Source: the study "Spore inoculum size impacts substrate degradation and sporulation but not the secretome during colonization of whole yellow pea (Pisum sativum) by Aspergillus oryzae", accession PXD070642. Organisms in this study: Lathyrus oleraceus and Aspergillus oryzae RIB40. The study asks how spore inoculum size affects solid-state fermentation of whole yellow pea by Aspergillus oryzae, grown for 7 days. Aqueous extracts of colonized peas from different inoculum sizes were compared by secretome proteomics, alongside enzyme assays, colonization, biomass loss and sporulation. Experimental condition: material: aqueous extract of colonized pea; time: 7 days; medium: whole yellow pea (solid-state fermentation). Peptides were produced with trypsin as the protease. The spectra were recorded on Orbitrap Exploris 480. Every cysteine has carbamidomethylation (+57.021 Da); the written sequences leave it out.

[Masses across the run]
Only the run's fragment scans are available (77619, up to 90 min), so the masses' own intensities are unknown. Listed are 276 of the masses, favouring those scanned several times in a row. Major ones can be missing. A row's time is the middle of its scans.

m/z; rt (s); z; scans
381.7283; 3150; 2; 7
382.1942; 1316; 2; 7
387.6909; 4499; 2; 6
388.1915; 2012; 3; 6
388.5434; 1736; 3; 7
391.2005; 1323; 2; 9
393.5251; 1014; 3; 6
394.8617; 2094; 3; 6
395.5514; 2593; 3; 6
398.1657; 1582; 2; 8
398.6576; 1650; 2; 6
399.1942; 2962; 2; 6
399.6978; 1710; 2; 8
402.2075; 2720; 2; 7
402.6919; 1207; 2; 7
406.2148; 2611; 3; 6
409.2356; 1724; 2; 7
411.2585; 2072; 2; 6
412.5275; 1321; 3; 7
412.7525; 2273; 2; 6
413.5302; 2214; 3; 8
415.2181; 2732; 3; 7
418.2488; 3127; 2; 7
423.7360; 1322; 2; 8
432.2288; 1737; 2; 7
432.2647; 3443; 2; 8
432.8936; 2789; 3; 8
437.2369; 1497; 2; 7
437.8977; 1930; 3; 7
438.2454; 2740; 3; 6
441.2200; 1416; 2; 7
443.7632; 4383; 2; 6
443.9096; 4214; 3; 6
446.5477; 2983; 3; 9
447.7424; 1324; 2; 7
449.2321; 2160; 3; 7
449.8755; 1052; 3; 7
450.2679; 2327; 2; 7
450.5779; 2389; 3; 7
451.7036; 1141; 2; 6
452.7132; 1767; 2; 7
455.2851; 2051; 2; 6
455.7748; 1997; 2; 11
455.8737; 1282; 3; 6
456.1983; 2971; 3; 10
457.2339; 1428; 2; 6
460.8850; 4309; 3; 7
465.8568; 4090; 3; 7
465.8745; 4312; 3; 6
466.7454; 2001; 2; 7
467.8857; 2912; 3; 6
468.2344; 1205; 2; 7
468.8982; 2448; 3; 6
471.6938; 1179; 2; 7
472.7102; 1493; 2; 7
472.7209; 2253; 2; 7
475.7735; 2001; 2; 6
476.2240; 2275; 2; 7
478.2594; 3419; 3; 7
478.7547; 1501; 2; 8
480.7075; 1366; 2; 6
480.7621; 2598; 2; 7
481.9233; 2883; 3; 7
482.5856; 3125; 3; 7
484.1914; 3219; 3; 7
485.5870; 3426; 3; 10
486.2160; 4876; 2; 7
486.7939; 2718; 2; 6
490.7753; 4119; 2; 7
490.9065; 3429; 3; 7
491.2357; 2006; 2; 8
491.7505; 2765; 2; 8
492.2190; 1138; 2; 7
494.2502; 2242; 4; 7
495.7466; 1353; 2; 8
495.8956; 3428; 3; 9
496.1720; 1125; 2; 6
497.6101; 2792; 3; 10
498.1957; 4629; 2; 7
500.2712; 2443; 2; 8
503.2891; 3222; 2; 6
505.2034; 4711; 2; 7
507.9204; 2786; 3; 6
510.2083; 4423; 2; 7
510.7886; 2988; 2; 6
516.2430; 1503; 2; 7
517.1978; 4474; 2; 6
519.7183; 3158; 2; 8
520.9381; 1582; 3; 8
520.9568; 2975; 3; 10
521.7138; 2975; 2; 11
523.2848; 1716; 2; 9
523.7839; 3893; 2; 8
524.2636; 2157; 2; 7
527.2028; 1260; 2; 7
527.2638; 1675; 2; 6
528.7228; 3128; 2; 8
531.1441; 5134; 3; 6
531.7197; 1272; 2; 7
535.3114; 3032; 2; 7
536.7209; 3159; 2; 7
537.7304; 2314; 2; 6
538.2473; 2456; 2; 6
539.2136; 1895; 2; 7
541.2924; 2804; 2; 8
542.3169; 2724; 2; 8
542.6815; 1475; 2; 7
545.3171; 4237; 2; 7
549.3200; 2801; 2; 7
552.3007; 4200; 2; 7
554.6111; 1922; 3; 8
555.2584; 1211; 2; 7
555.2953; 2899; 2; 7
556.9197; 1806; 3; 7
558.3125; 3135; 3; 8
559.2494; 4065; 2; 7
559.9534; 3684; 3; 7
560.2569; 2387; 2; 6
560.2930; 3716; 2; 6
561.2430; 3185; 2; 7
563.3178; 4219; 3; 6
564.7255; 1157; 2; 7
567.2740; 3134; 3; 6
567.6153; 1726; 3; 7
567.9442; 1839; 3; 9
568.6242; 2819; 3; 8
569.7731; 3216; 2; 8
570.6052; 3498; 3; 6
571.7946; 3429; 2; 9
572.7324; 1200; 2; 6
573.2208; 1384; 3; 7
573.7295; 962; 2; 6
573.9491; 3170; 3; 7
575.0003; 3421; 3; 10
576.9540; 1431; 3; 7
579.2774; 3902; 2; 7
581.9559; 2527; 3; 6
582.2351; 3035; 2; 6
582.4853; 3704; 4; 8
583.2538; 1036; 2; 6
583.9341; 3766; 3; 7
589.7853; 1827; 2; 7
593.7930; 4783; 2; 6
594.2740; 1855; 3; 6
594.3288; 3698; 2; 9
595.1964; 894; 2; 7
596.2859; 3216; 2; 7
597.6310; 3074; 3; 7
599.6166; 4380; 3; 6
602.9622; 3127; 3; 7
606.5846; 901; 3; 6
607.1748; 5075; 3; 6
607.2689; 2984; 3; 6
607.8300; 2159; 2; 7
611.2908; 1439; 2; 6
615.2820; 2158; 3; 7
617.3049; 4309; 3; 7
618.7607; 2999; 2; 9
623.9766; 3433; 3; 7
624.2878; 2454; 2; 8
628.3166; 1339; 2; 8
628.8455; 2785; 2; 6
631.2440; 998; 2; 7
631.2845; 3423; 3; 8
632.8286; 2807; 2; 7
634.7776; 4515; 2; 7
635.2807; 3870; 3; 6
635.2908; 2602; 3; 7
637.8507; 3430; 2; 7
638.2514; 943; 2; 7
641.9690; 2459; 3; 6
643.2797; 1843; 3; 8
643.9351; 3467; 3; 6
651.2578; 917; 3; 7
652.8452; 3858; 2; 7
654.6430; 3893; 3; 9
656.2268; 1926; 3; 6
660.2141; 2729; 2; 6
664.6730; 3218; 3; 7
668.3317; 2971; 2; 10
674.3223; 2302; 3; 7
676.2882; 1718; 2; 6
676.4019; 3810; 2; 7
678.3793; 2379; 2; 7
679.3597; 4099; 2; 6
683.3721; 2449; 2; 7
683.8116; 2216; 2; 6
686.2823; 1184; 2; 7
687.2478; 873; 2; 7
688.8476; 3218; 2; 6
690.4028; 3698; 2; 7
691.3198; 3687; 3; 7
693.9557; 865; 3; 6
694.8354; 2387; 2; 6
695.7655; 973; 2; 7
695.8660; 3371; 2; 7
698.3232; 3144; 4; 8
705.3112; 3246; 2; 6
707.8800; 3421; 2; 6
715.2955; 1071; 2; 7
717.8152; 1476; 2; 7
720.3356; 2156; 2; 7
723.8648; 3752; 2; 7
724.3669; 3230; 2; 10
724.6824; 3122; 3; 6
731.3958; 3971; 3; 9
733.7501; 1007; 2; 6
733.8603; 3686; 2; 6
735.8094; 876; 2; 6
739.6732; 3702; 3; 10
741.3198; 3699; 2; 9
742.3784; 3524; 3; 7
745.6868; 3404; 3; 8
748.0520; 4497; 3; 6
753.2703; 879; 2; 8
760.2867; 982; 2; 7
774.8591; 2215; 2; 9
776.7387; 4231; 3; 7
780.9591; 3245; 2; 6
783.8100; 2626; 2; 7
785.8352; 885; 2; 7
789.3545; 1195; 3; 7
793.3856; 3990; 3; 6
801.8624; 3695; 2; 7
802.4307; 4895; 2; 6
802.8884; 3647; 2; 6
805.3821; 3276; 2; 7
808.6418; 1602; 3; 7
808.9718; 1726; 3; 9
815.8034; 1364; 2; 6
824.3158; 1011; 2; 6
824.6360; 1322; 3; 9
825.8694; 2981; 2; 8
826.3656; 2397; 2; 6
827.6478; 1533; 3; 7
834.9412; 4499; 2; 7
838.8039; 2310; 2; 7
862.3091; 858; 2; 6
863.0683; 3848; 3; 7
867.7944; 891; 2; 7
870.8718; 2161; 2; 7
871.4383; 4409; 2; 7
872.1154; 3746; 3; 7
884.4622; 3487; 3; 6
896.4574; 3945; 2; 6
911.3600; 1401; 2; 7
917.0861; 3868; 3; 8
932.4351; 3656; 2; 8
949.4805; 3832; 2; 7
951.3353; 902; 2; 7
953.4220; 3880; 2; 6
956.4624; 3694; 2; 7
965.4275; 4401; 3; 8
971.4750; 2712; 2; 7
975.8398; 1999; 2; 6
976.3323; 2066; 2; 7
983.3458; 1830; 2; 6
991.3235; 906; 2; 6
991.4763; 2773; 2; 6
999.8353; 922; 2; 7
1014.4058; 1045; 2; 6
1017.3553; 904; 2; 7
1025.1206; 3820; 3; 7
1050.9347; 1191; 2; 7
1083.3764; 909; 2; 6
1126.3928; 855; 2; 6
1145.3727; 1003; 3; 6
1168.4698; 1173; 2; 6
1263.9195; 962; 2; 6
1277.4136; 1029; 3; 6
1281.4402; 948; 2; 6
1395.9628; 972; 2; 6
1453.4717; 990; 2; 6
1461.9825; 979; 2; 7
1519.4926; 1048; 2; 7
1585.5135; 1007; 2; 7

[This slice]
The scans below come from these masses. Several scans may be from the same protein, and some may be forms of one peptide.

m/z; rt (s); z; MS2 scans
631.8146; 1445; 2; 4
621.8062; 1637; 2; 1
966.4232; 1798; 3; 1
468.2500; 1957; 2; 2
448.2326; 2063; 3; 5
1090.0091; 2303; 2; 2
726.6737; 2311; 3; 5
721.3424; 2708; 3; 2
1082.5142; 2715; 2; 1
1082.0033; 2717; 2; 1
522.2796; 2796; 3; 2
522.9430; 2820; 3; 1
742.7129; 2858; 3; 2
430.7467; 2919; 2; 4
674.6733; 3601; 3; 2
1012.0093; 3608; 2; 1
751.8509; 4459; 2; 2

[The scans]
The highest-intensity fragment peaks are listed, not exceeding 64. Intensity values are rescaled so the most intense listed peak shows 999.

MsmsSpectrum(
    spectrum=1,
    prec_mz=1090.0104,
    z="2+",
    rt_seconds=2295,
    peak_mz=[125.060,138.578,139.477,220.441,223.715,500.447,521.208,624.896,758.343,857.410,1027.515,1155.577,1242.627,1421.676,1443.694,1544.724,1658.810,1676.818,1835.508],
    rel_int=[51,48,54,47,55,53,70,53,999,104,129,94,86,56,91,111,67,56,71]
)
Explained peaks: 521.208 [b5+]; 758.343 [y6+]; 857.410 [y7+]; 1027.515 [y9+]; 1155.577 [y11+]; 1242.627 [y12+]; 1443.694 [y14+]; 1544.724 [y15+]
Hits:
1. ASTNM(+15.99)ITSNSGAGLVPQDENR as its M+1 isotope - 0.90
Source protein: DNA, SC011 (AO090011000362, Q2U0N8)

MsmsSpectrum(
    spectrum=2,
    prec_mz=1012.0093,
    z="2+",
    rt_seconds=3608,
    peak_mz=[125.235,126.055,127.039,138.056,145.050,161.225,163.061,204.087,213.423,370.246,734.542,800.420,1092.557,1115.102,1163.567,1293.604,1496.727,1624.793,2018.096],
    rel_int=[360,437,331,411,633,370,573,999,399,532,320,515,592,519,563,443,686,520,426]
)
Explained peaks: 1092.557 [y10+]; 1163.567 [y11+]; 1293.604 [b13+]; 1496.727 [y14+]; 1624.793 [y15+]
Hits:
1. LGAGVQGFEAYEAANAQGLR as its M+1 isotope - 0.85
Source protein: DNA, SC005 (AO090005000347, Q2USP5)

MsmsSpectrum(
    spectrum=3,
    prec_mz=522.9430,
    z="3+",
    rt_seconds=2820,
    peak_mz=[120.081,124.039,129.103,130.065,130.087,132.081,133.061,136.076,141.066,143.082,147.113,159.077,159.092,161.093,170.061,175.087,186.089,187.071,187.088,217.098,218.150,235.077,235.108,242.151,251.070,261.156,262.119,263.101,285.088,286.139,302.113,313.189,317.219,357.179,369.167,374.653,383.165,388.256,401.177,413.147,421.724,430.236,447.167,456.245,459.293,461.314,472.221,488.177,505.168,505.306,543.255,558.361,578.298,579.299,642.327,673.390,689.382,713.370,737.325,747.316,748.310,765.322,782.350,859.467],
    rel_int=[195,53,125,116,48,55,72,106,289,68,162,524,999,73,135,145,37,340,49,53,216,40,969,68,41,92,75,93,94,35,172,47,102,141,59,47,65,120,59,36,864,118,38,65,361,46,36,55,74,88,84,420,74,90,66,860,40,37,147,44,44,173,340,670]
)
Explained peaks: 129.103 [y1-H2O+]; 130.087 [y1-NH3+]; 147.113 [y1+]; 159.092 [Imm-W]; 161.093 [a2+]
Hits:
1. STGAGALSVWTHHLK as its M+2 isotope - 0.25
Source protein: DNA, SC005 (AO090005000347, Q2USP5), if the peptide is right

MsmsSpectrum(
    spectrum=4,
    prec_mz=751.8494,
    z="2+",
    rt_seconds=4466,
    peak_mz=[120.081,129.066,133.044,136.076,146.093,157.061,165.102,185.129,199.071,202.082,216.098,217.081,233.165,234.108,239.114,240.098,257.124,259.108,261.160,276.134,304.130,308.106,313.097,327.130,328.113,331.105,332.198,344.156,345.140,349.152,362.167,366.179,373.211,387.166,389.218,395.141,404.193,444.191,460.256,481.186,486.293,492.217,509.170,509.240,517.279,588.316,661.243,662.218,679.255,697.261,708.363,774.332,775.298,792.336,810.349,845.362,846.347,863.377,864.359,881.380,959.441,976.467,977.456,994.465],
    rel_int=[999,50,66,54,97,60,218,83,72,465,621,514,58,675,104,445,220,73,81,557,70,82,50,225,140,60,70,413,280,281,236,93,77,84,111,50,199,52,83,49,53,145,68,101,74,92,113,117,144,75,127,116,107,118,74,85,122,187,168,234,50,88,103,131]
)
Explained peaks: 120.081 [Imm-F]; 133.044 [Imm-C(cam)]; 185.129 [internal-IA]; 202.082 [b2+]; 216.098 [y2-H2O+]; 217.081 [y2-NH3+]; 233.165 [internal-LF-CO]; 234.108 [y2+]; 257.124 [internal-QQ]; 261.160 [internal-LF]; 276.134 [internal-FQ]; 308.106 [internal-FC]; 332.198 [internal-ALF]; 344.156 [y3-H2O+]; 345.140 [y3-NH3+]; 349.152 [b3+]; 362.167 [y3+]; 373.211 [internal-STIA]; 389.218 [internal-LFQ]; 395.141 [internal-FCS]; 404.193 [internal-FQQ]; 460.256 [internal-ALFQ]; 509.240 [y4+]; 517.279 [internal-LFQQ]; 679.255 [b6-H2O+]; 697.261 [b6+]; 792.336 [b7-H2O+]; 810.349 [b7+]; 863.377 [b8-H2O+]; 864.359 [b8-NH3+]; 881.380 [b8+]; 994.465 [b9+]
Hits:
1. SNFCSTIALFQQS - 0.99
Source protein: DNA, SC011 (AO090011000362, Q2U0N8)

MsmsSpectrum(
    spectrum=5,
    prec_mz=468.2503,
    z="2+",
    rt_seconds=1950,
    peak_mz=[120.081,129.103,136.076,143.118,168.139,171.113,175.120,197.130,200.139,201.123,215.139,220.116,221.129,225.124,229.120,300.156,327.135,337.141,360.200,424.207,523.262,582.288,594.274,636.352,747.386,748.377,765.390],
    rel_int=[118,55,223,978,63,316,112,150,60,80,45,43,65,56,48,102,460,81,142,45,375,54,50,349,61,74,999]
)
Explained peaks: 136.076 [Imm-Y]; 143.118 [a2+]; 171.113 [b2+]; 175.120 [y1+]; 201.123 [internal-VE-CO]; 229.120 [internal-VE]; 300.156 [b3+]; 360.200 [y3+]; 523.262 [y4+]; 636.352 [y5+]; 747.386 [y6-H2O+]; 765.390 [y6+]
Hits:
1. AVELYNAR - 0.99
Source protein: DNA, SC005 (AO090005000347, Q2USP5)

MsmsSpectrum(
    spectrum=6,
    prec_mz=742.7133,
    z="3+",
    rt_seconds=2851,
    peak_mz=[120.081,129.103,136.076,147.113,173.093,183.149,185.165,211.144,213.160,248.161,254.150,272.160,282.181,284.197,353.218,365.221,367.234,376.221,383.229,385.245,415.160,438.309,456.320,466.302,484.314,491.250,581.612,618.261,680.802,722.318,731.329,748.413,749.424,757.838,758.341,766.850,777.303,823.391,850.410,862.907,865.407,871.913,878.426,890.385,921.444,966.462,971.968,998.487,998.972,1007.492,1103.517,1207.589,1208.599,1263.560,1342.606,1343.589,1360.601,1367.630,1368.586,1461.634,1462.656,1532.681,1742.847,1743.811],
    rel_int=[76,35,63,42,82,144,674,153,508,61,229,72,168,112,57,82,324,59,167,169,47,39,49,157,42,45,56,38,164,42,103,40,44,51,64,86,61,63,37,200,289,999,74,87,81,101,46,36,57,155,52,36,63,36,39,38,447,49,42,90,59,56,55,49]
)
Explained peaks: 129.103 [y1-H2O+]; 136.076 [Imm-Y]; 147.113 [y1+]; 173.093 [internal-AT]; 183.149 [internal-PL-CO]; 185.165 [a2+]; 211.144 [internal-PL]; 213.160 [b2+]; 248.161 [y2+]; 254.150 [internal-VAT-H2O]; 272.160 [internal-VAT]; 282.181 [internal-PLA]; 284.197 [b3+]; 367.234 [b4-H2O+]; 376.221 [y3+]; 383.229 [internal-PLAT]; 385.245 [b4+]; 456.320 [a5+]; 466.302 [b5-H2O+]; 484.314 [b5+]; 491.250 [y4+]; 680.802 [y11++]; 722.318 [y12-H2O++]; 731.329 [y12++]; 757.838 [y13-H2O++]; 758.341 [y13-NH3++]; 766.850 [y13++]; 823.391 [y14++]; 862.907 [y15-H2O++]; 865.407 [y7+]; 871.913 [y15++]; 921.444 [y16++]; 966.462 [y8+]; 971.968 [y17++]; 998.487 [y18-H2O++]; 998.972 [y18-NH3++]; 1007.492 [y18++]; 1103.517 [y9+]; 1263.560 [y10+]; 1342.606 [y11-H2O+]; 1343.589 [y11-NH3+]; 1360.601 [y11+]; 1461.634 [y12+]; 1532.681 [y13+]; 1742.847 [y15+]
Hits:
1. LVATVPLATPCHTPNYDQTK - 0.99
Source protein: DNA, SC005 (AO090005000347, Q2USP5)

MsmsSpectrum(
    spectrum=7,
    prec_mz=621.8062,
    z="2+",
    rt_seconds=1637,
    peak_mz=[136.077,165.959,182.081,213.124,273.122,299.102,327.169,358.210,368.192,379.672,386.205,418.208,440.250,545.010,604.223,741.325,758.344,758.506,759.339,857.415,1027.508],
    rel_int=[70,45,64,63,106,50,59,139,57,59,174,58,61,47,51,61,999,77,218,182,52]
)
Explained peaks: 273.122 [b4+]; 358.210 [a5+]; 368.192 [b5-H2O+]; 379.672 [y6++]; 386.205 [b5+]; 418.208 [y3+]; 741.325 [y6-NH3+]; 758.344 [y6+]; 857.415 [y7+]; 1027.508 [y9+]
Hits:
1. SGAGLVPQDENR - 0.90
Source protein: DNA, SC011 (AO090011000362, Q2U0N8)

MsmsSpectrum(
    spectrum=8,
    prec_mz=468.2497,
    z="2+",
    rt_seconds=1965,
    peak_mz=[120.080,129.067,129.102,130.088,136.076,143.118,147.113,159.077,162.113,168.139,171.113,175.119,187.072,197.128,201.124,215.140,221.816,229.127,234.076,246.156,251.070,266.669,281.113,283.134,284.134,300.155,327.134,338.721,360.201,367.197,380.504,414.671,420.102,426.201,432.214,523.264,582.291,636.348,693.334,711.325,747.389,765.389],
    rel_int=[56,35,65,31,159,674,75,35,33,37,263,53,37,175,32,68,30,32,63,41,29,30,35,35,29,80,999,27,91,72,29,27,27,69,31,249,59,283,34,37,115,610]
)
The same precursor as scan 5 and at about the same time. Shared peaks include that scan's b2+, b3+, y1+, y3+, y4+, y5+ and y6+.
Explained peaks: 136.076 [Imm-Y]; 143.118 [a2+]; 171.113 [b2+]; 175.119 [y1+]; 229.127 [y2-NH3+]; 246.156 [y2+]; 300.155 [b3+]; 360.201 [y3+]; 523.264 [y4+]; 636.348 [y5+]; 765.389 [y6+]
Hits:
1. AVELYNAR - 0.99
Source protein: DNA, SC005 (AO090005000347, Q2USP5)

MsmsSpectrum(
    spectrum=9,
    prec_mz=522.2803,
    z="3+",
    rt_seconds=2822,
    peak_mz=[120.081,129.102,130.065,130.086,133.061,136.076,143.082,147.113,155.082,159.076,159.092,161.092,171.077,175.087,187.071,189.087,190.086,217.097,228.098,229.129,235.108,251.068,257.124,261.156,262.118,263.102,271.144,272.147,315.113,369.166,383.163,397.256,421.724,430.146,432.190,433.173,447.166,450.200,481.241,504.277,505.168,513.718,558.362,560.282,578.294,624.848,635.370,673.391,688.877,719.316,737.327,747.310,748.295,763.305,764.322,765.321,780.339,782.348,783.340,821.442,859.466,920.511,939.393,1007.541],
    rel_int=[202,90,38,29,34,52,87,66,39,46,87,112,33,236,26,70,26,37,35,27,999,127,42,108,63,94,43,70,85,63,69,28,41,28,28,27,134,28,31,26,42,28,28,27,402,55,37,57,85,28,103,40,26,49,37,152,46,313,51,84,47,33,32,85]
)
Explained peaks: 129.102 [y1-H2O+]; 130.086 [y1-NH3+]; 147.113 [y1+]; 159.092 [Imm-W]; 161.092 [a2+]; 171.077 [b2-H2O+]; 189.087 [b2+]; 228.098 [b3-H2O+]; 397.256 [y3+]; 504.277 [y8++]; 624.848 [y11++]; 688.877 [y13++]; 821.442 [y6+]; 920.511 [y7+]; 1007.541 [y8+]
Hits:
1. STGAGALSVWTHHLK - 0.99
Source protein: DNA, SC005 (AO090005000347, Q2USP5)

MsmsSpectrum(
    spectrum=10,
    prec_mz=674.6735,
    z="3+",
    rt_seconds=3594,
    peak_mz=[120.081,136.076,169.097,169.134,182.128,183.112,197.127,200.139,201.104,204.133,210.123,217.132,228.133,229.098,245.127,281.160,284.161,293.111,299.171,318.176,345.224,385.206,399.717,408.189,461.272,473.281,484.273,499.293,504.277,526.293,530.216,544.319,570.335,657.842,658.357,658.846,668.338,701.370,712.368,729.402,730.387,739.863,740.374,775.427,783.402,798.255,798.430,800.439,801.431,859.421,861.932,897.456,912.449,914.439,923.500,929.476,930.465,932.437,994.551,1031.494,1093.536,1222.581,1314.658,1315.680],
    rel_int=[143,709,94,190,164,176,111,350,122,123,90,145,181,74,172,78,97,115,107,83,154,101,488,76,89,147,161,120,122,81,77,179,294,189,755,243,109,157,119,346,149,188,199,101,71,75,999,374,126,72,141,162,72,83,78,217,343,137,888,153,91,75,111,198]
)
Explained peaks: 120.081 [Imm-F]; 136.076 [Imm-Y]; 228.133 [internal-AGV]; 281.160 [b4-H2O+]; 299.171 [b4+]; 345.224 [y3+]; 473.281 [y4+]; 526.293 [b6+]; 544.319 [y5+]; 658.357 [y6+]; 712.368 [b8-H2O+]; 729.402 [y7+]; 730.387 [b8+]; 739.863 [y14-H2O++]; 783.402 [y8-NH3+]; 800.439 [y8+]; 859.421 [b9+]; 912.449 [b10-H2O+]; 929.476 [y9+]; 930.465 [b10+]; 1093.536 [b11+]; 1222.581 [b12+]
Hits:
1. LGAGVQGFEAYEAANAQGLR - 0.98
Source protein: DNA, SC005 (AO090005000347, Q2USP5)

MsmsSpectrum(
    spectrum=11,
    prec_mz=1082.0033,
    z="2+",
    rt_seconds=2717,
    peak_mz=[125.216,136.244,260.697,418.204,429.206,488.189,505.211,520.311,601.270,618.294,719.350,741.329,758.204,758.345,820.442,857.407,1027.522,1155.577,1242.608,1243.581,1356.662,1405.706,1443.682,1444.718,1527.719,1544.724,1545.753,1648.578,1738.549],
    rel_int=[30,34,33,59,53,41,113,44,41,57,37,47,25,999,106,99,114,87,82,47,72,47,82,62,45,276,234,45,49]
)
Explained peaks: 418.204 [y3+]; 488.189 [b5-NH3+]; 505.211 [b5+]; 601.270 [b6-NH3+]; 618.294 [b6+]; 719.350 [b7+]; 741.329 [y6-NH3+]; 758.345 [y6+]; 857.407 [y7+]; 1027.522 [y9+]; 1155.577 [y11+]; 1242.608 [y12+]; 1356.662 [y13+]; 1443.682 [y14+]; 1527.719 [y15-NH3+]; 1544.724 [y15+]
Hits:
1. ASTNMITSNSGAGLVPQDENR as its M+1 isotope - 0.90
Source protein: DNA, SC011 (AO090011000362, Q2U0N8)

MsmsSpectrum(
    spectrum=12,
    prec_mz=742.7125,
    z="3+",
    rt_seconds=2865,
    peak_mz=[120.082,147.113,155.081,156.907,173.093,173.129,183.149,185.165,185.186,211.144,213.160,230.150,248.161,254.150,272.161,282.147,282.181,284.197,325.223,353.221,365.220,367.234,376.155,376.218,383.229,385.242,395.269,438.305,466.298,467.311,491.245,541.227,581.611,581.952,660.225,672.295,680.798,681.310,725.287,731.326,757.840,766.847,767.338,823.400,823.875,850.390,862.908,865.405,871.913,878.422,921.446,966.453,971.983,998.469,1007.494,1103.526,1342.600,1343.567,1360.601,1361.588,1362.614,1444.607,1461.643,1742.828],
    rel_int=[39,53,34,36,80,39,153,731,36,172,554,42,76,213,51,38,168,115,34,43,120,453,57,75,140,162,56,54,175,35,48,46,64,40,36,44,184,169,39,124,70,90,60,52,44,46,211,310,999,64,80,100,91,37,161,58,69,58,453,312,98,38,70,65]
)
Same precursor as scan 6 and at about the same time. Shared peaks include scan 6's y12++, y13++, y14++, y15+, y15++, y16++, y17++ and y18++.
Explained peaks: 147.113 [y1+]; 155.081 [internal-AT-H2O]; 173.093 [internal-AT]; 183.149 [internal-PL-CO]; 185.165 [a2+]; 211.144 [internal-PL]; 213.160 [b2+]; 230.150 [y2-H2O+]; 248.161 [y2+]; 254.150 [internal-VAT-H2O]; 272.161 [internal-VAT]; 282.181 [internal-PLA]; 284.197 [b3+]; 367.234 [b4-H2O+]; 376.218 [y3+]; 383.229 [internal-PLAT]; 385.242 [b4+]; 466.298 [b5-H2O+]; 491.245 [y4+]; 672.295 [y11-NH3++]; 680.798 [y11++]; 731.326 [y12++]; 757.840 [y13-H2O++]; 766.847 [y13++]; 823.400 [y14++]; 862.908 [y15-H2O++]; 865.405 [y7+]; 871.913 [y15++]; 921.446 [y16++]; 966.453 [y8+]; 971.983 [y17++]; 998.469 [y18-H2O++]; 1007.494 [y18++]; 1103.526 [y9+]; 1342.600 [y11-H2O+]; 1343.567 [y11-NH3+]; 1360.601 [y11+]; 1444.607 [y12-NH3+]; 1461.643 [y12+]; 1742.828 [y15+]
Hits:
1. LVATVPLATPCHTPNYDQTK - 0.99
Source protein: DNA, SC005 (AO090005000347, Q2USP5)

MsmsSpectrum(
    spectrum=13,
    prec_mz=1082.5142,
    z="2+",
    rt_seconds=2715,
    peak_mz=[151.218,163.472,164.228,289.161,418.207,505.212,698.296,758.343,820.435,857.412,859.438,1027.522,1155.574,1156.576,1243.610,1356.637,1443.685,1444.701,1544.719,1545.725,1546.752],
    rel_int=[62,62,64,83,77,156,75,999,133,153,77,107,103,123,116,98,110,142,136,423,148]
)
Explained peaks: 289.161 [y2+]; 418.207 [y3+]; 505.212 [b5+]; 758.343 [y6+]; 857.412 [y7+]; 1027.522 [y9+]; 1155.574 [y11+]; 1156.576 [y11+ iso1]; 1356.637 [y13+]; 1443.685 [y14+]; 1544.719 [y15+]; 1545.725 [y15+ iso1]
Hits:
1. ASTNMITSNSGAGLVPQDENR as its M+2 isotope - 0.99
Source protein: DNA, SC011 (AO090011000362, Q2U0N8)

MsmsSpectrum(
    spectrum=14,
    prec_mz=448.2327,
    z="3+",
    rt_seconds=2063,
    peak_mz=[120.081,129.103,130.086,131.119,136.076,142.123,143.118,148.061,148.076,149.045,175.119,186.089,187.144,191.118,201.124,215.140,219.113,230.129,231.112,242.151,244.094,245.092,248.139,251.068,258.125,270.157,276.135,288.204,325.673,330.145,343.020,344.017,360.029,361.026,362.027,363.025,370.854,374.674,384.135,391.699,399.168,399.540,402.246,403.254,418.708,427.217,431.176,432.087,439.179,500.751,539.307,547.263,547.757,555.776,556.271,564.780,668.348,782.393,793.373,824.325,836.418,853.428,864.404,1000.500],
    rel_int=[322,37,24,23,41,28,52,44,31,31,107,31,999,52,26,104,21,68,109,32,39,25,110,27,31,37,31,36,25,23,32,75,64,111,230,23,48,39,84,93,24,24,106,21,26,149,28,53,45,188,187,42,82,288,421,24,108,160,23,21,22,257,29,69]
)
Explained peaks: 120.081 [Imm-F]; 175.119 [y1+]; 186.089 [internal-AN]; 187.144 [a2+]; 191.118 [internal-FA-CO]; 215.140 [b2+]; 219.113 [internal-FA]; 242.151 [internal-LQ]; 244.094 [internal-NE]; 248.139 [internal-QF-CO]; 270.157 [y4++]; 276.135 [internal-QF]; 288.204 [y2+]; 325.673 [y5-H2O++]; 391.699 [y6++]; 402.246 [y3+]; 418.708 [y7-NH3++]; 427.217 [y7++]; 500.751 [y8++]; 539.307 [y4+]; 555.776 [y9-H2O++]; 556.271 [y9-NH3++]; 564.780 [y9++]; 668.348 [y5+]; 782.393 [y6+]; 853.428 [y7+]; 1000.500 [y8+]
Hits:
1. TLQFANEHNIR - 0.99
Source protein: DNA, SC005 (AO090005000347, Q2USP5)

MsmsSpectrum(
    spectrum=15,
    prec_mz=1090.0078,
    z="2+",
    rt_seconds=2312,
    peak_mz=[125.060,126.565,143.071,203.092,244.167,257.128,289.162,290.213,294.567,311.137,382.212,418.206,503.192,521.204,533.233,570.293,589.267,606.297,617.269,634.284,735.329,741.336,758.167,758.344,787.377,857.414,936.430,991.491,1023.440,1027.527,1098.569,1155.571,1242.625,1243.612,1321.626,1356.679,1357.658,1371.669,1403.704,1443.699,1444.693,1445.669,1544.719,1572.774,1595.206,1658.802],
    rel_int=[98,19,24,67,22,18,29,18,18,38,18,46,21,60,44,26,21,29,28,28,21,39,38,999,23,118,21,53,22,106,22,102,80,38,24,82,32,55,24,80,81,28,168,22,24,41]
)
Explained peaks: 289.162 [y2+]; 418.206 [y3+]; 503.192 [b5-H2O+]; 521.204 [b5+]; 533.233 [y4+]; 570.293 [b6-CH4SO+]; 606.297 [a6+]; 617.269 [b6-NH3+]; 634.284 [b6+]; 735.329 [b7+]; 758.344 [y6+]; 857.414 [y7+]; 1023.440 [b10+]; 1027.527 [y9+]; 1098.569 [y10+]; 1155.571 [y11+]; 1242.625 [y12+]; 1321.626 [b14+]; 1356.679 [b15-CH4SO+]; 1443.699 [y14+]; 1444.693 [y14+ iso1]; 1544.719 [y15+]
Hits:
1. ASTNM(+15.99)ITSNSGAGLVPQDENR as its M+1 isotope - 0.99
Source protein: DNA, SC011 (AO090011000362, Q2U0N8)

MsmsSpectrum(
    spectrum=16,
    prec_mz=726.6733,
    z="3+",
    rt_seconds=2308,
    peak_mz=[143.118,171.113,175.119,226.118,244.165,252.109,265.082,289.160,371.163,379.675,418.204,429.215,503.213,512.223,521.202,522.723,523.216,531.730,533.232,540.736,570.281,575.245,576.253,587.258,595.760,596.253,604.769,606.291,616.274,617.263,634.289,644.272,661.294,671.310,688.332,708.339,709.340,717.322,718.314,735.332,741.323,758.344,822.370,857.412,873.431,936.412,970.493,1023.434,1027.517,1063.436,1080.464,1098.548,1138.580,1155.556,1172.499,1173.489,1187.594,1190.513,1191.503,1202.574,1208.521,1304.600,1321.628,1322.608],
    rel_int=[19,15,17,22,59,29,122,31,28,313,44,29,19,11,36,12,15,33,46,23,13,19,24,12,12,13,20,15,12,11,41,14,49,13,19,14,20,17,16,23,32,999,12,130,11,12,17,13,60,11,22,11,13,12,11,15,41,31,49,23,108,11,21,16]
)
Against scan 7, the neutral mass is about 935.40 Da heavier. Recurring here: that scan's y3+, y6+, y6++, y7+ and y9+. Shifted by that mass: scan 7's b4+ to 1208.521 (b13+ here).
Explained peaks: 143.118 [internal-GL-CO]; 171.113 [internal-GL]; 175.119 [y1+]; 226.118 [internal-PQ]; 289.160 [y2+]; 371.163 [y6-NH3++]; 379.675 [y6++]; 418.204 [y3+]; 429.215 [y7++]; 521.202 [b5+]; 533.232 [y4+]; 606.291 [a6+]; 616.274 [b6-H2O+]; 617.263 [b6-NH3+]; 634.289 [b6+]; 644.272 [y5-NH3+]; 661.294 [y5+]; 717.322 [b7-H2O+]; 718.314 [b7-NH3+]; 735.332 [b7+]; 741.323 [y6-NH3+]; 758.344 [y6+]; 822.370 [b8+]; 857.412 [y7+]; 936.412 [b9+]; 970.493 [y8+]; 1023.434 [b10+]; 1027.517 [y9+]; 1063.436 [b11-NH3+]; 1080.464 [b11+]; 1098.548 [y10+]; 1190.513 [b13-H2O+]; 1191.503 [b13-NH3+]; 1208.521 [b13+]; 1304.600 [b14-NH3+]
Hits:
1. ASTNM(+15.99)ITSNSGAGLVPQDENR - 0.99
Source protein: DNA, SC011 (AO090011000362, Q2U0N8)

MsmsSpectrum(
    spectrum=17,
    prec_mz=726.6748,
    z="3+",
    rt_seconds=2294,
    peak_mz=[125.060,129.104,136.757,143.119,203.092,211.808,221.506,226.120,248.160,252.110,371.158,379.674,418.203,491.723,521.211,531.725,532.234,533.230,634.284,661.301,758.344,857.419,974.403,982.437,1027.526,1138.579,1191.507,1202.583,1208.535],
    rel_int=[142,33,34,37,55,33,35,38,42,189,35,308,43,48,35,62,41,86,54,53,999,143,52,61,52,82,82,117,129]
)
Same precursor as scan 16 and at about the same time. Shared peaks include scan 16's b13+, y3+, y4+, y5+, y6+, y6++, y7+ and y9+.
Explained peaks: 226.120 [internal-PQ]; 371.158 [y6-NH3++]; 379.674 [y6++]; 418.203 [y3+]; 521.211 [b5+]; 533.230 [y4+]; 634.284 [b6+]; 661.301 [y5+]; 758.344 [y6+]; 857.419 [y7+]; 1027.526 [y9+]; 1191.507 [b13-NH3+]; 1208.535 [b13+]
Hits:
1. ASTNM(+15.99)ITSNSGAGLVPQDENR - 0.90
Source protein: DNA, SC011 (AO090011000362, Q2U0N8)

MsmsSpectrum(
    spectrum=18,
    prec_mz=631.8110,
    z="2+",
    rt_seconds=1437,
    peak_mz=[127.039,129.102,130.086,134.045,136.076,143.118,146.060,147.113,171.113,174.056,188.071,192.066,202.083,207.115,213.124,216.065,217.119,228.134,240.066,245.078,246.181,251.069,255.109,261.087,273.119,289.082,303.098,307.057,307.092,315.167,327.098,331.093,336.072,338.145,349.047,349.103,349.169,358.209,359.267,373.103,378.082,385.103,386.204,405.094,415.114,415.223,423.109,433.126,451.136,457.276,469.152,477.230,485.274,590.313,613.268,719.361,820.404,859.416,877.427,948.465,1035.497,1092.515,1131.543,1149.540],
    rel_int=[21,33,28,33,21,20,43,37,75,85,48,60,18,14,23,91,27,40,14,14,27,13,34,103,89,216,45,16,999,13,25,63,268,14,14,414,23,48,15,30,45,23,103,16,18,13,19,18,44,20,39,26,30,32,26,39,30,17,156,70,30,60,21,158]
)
Explained peaks: 129.102 [y1-H2O+]; 130.086 [y1-NH3+]; 143.118 [a2+]; 147.113 [y1+]; 171.113 [b2+]; 202.083 [internal-GGS]; 228.134 [b3+]; 273.119 [internal-GGSA]; 315.167 [b4+]; 349.169 [y3+]; 358.209 [a5+]; 386.204 [b5+]; 477.230 [y4+]; 590.313 [y5+]; 719.361 [y6+]; 820.404 [y7+]; 859.416 [y8-H2O+]; 877.427 [y8+]; 948.465 [y9+]; 1035.497 [y10+]; 1092.515 [y11+]; 1149.540 [y12+]
Hits:
1. IGGSAGTELQSDK - 0.99
Source protein: DNA, SC011 (AO090011000362, Q2U0N8)

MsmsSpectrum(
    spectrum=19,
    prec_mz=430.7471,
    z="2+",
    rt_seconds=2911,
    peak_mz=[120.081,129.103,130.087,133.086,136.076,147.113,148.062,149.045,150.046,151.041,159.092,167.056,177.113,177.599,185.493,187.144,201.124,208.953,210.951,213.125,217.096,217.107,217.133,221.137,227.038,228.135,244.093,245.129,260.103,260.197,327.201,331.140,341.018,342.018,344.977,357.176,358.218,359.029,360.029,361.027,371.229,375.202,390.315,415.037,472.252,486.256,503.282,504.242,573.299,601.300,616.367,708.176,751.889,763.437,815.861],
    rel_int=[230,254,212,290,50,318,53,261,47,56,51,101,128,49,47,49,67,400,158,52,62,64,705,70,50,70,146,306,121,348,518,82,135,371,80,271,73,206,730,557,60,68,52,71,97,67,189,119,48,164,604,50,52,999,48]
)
Explained peaks: 120.081 [Imm-F]; 129.103 [y1-H2O+]; 130.087 [y1-NH3+]; 147.113 [y1+]; 217.133 [a2+]; 228.135 [internal-LN]; 244.093 [internal-NE]; 245.129 [b2+]; 260.197 [y2+]; 357.176 [internal-LNE]; 358.218 [b3+]; 371.229 [y3-H2O+]; 375.202 [internal-FLN]; 472.252 [b4+]; 486.256 [y4-NH3+]; 503.282 [y4+]; 504.242 [internal-FLNE]; 601.300 [b5+]; 616.367 [y5+]; 763.437 [y6+]
Hits:
1. PFLNELK - 0.99
Source protein: DNA, SC005 (AO090005000347, Q2USP5)

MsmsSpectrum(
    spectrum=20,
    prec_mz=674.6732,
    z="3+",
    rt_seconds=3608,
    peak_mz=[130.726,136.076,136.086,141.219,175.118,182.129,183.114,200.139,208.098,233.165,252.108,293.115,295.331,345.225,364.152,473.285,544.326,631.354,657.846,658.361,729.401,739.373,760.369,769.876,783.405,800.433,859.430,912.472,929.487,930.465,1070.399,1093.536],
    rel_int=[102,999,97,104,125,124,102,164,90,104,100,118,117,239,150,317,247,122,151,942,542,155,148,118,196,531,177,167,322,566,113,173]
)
Same precursor as scan 10 and at about the same time. Recurring here: that scan's b11+, y3+, y4+, y5+, y6+, y7+, y8+ and y9+.
Explained peaks: 136.076 [Imm-Y]; 175.118 [y1+]; 293.115 [internal-YE]; 345.225 [y3+]; 364.152 [internal-EAY]; 473.285 [y4+]; 544.326 [y5+]; 658.361 [y6+]; 729.401 [y7+]; 783.405 [y8-NH3+]; 800.433 [y8+]; 859.430 [b9+]; 912.472 [b10-H2O+]; 929.487 [y9+]; 930.465 [b10+]; 1093.536 [b11+]
Hits:
1. LGAGVQGFEAYEAANAQGLR - 0.99
Source protein: DNA, SC005 (AO090005000347, Q2USP5)

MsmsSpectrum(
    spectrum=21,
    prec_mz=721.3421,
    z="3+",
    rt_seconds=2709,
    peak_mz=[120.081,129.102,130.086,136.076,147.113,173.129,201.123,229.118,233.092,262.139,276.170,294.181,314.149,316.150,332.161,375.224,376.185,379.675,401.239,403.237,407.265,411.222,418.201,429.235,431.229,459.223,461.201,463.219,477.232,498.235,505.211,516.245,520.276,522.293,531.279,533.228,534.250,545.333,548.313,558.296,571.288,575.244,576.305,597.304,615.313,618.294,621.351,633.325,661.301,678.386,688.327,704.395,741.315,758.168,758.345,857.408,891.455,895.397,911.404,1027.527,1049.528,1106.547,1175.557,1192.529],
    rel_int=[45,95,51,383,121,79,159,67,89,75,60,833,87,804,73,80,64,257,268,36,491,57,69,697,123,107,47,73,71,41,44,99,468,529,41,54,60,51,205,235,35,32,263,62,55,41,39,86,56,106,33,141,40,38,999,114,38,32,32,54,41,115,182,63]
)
Against scan 16, this peptide measures about 15.99 Da lighter. Shared peaks include scan 16's y3+, y4+, y5+, y6+, y6++, y7+ and y9+. Shifted by that mass: scan 16's b5+ to 505.211, b6+ to 618.294, b13+ to 1192.529.
Explained peaks: 379.675 [y6++]; 418.201 [y3+]; 477.232 [y8-NH3++]; 505.211 [b5+]; 533.228 [y4+]; 618.294 [b6+]; 661.301 [y5+]; 741.315 [y6-NH3+]; 758.345 [y6+]; 857.408 [y7+]; 1027.527 [y9+]; 1192.529 [b13+]
Hits:
1. ASTNMITSNSGAGLVPQDENR - 0.90
Source protein: DNA, SC011 (AO090011000362, Q2U0N8)

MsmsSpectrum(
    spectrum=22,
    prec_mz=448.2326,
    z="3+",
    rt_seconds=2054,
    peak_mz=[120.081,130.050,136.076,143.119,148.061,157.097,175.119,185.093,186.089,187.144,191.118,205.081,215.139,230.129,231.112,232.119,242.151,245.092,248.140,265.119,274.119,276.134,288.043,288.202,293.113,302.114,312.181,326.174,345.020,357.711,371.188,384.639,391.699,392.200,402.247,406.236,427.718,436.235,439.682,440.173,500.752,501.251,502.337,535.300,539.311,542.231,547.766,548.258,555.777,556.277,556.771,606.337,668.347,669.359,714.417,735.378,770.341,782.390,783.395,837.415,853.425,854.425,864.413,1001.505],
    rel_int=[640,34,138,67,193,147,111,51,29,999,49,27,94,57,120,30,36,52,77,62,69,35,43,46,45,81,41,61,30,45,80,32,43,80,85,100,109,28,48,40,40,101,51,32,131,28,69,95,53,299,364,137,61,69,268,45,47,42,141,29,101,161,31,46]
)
Same precursor as scan 14 and at about the same time. Shared peaks include that scan's y2+, y3+, y4+, y5+, y6+, y6++, y7+ and y8++.
Explained peaks: 120.081 [Imm-F]; 175.119 [y1+]; 186.089 [internal-AN]; 187.144 [a2+]; 215.139 [b2+]; 242.151 [internal-LQ]; 248.140 [internal-QF-CO]; 276.134 [internal-QF]; 288.202 [y2+]; 326.174 [b3-NH3+]; 391.699 [y6++]; 402.247 [y3+]; 500.752 [y8++]; 539.311 [y4+]; 555.777 [y9-H2O++]; 668.347 [y5+]; 782.390 [y6+]; 853.425 [y7+]
Hits:
1. TLQFANEHNIR - 0.99
Source protein: DNA, SC005 (AO090005000347, Q2USP5)

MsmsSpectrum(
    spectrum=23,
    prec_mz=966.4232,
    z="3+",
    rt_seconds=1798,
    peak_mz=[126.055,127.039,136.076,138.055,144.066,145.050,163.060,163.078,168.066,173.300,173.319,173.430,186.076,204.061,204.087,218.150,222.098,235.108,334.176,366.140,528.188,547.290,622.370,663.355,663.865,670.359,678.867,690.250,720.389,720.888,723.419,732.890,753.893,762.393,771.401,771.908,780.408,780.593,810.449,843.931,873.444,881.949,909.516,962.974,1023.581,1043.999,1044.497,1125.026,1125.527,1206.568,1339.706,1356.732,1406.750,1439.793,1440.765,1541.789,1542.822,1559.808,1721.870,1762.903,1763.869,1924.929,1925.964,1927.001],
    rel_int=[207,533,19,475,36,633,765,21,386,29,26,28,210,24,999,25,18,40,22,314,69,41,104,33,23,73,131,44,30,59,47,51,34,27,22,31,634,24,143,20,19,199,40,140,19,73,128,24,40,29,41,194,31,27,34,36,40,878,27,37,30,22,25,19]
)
Explained peaks: 136.076 [Imm-Y]; 138.055 [ox HexNAc fragment]; 144.066 [ox HexNAc fragment]; 168.066 [ox HexNAc-2H2O]; 186.076 [ox HexNAc-H2O]; 204.087 [ox HexNAc]; 218.150 [y2+]; 235.108 [b2+]; 334.176 [b3+]; 366.140 [ox HexHexNAc]; 528.188 [ox Hex2HexNAc]; 547.290 [b5+]; 622.370 [y6+]; 678.867 [Y0++]; 723.419 [y7+]; 780.408 [Y1++]; 810.449 [y8+]; 881.949 [Y2++]; 909.516 [y9+]; 962.974 [Y3++]; 1043.999 [Y4++]; 1044.497 [Y4++ iso1]; 1125.026 [Y5++]; 1125.527 [Y5++ iso1]; 1356.732 [Y0+]; 1559.808 [Y1+]; 1762.903 [Y2+]; 1924.929 [Y3+]
Hits:
1. YAVN(+1540.53)VSTPAHVAK - 0.90
Source protein: DNA, SC005 (AO090005000347, Q2USP5)

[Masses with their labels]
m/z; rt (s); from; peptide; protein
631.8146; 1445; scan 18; IGGSAGTELQSDK; DNA, SC011 (Q2U0N8)
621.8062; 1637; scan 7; SGAGLVPQDENR; DNA, SC011 (Q2U0N8)
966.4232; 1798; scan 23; YAVN(+1540.53)VSTPAHVAK; DNA, SC005 (Q2USP5)
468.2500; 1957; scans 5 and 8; AVELYNAR; DNA, SC005 (Q2USP5)
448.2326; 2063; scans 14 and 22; TLQFANEHNIR; DNA, SC005 (Q2USP5)
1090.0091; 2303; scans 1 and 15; ASTNM(+15.99)ITSNSGAGLVPQDENR as its M+1 isotope; DNA, SC011 (Q2U0N8)
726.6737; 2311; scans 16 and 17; ASTNM(+15.99)ITSNSGAGLVPQDENR; DNA, SC011 (Q2U0N8)
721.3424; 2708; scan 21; ASTNMITSNSGAGLVPQDENR; DNA, SC011 (Q2U0N8)
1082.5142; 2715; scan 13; ASTNMITSNSGAGLVPQDENR as its M+2 isotope; DNA, SC011 (Q2U0N8)
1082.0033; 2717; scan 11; ASTNMITSNSGAGLVPQDENR as its M+1 isotope; DNA, SC011 (Q2U0N8)
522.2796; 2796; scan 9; STGAGALSVWTHHLK; DNA, SC005 (Q2USP5)
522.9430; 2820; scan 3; STGAGALSVWTHHLK as its M+2 isotope (only a guess); DNA, SC005 (Q2USP5), if the peptide is right
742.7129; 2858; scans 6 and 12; LVATVPLATPCHTPNYDQTK; DNA, SC005 (Q2USP5)
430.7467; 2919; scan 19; PFLNELK; DNA, SC005 (Q2USP5)
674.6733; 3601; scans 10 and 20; LGAGVQGFEAYEAANAQGLR; DNA, SC005 (Q2USP5)
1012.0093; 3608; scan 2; LGAGVQGFEAYEAANAQGLR as its M+1 isotope; DNA, SC005 (Q2USP5)
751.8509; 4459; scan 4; SNFCSTIALFQQS; DNA, SC011 (Q2U0N8)

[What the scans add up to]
- Scans 1, 4, 7, 11, 13, 15, 16, 17, 18 and 21: 4 peptides of DNA, SC011 (AO090011000362, Q2U0N8). These scans cover residues 714-726 and 917-950 of its 950 residues.
- Scans 2, 5, 6, 8, 9, 10, 12, 14, 19, 20, 22 and 23: 7 peptides of DNA, SC005 (AO090005000347, Q2USP5). These scans cover residues 56-75, 124-147, 161-175, 194-213, 319-326 and 367-373 of its 567 residues. Scan 3 may belong here too.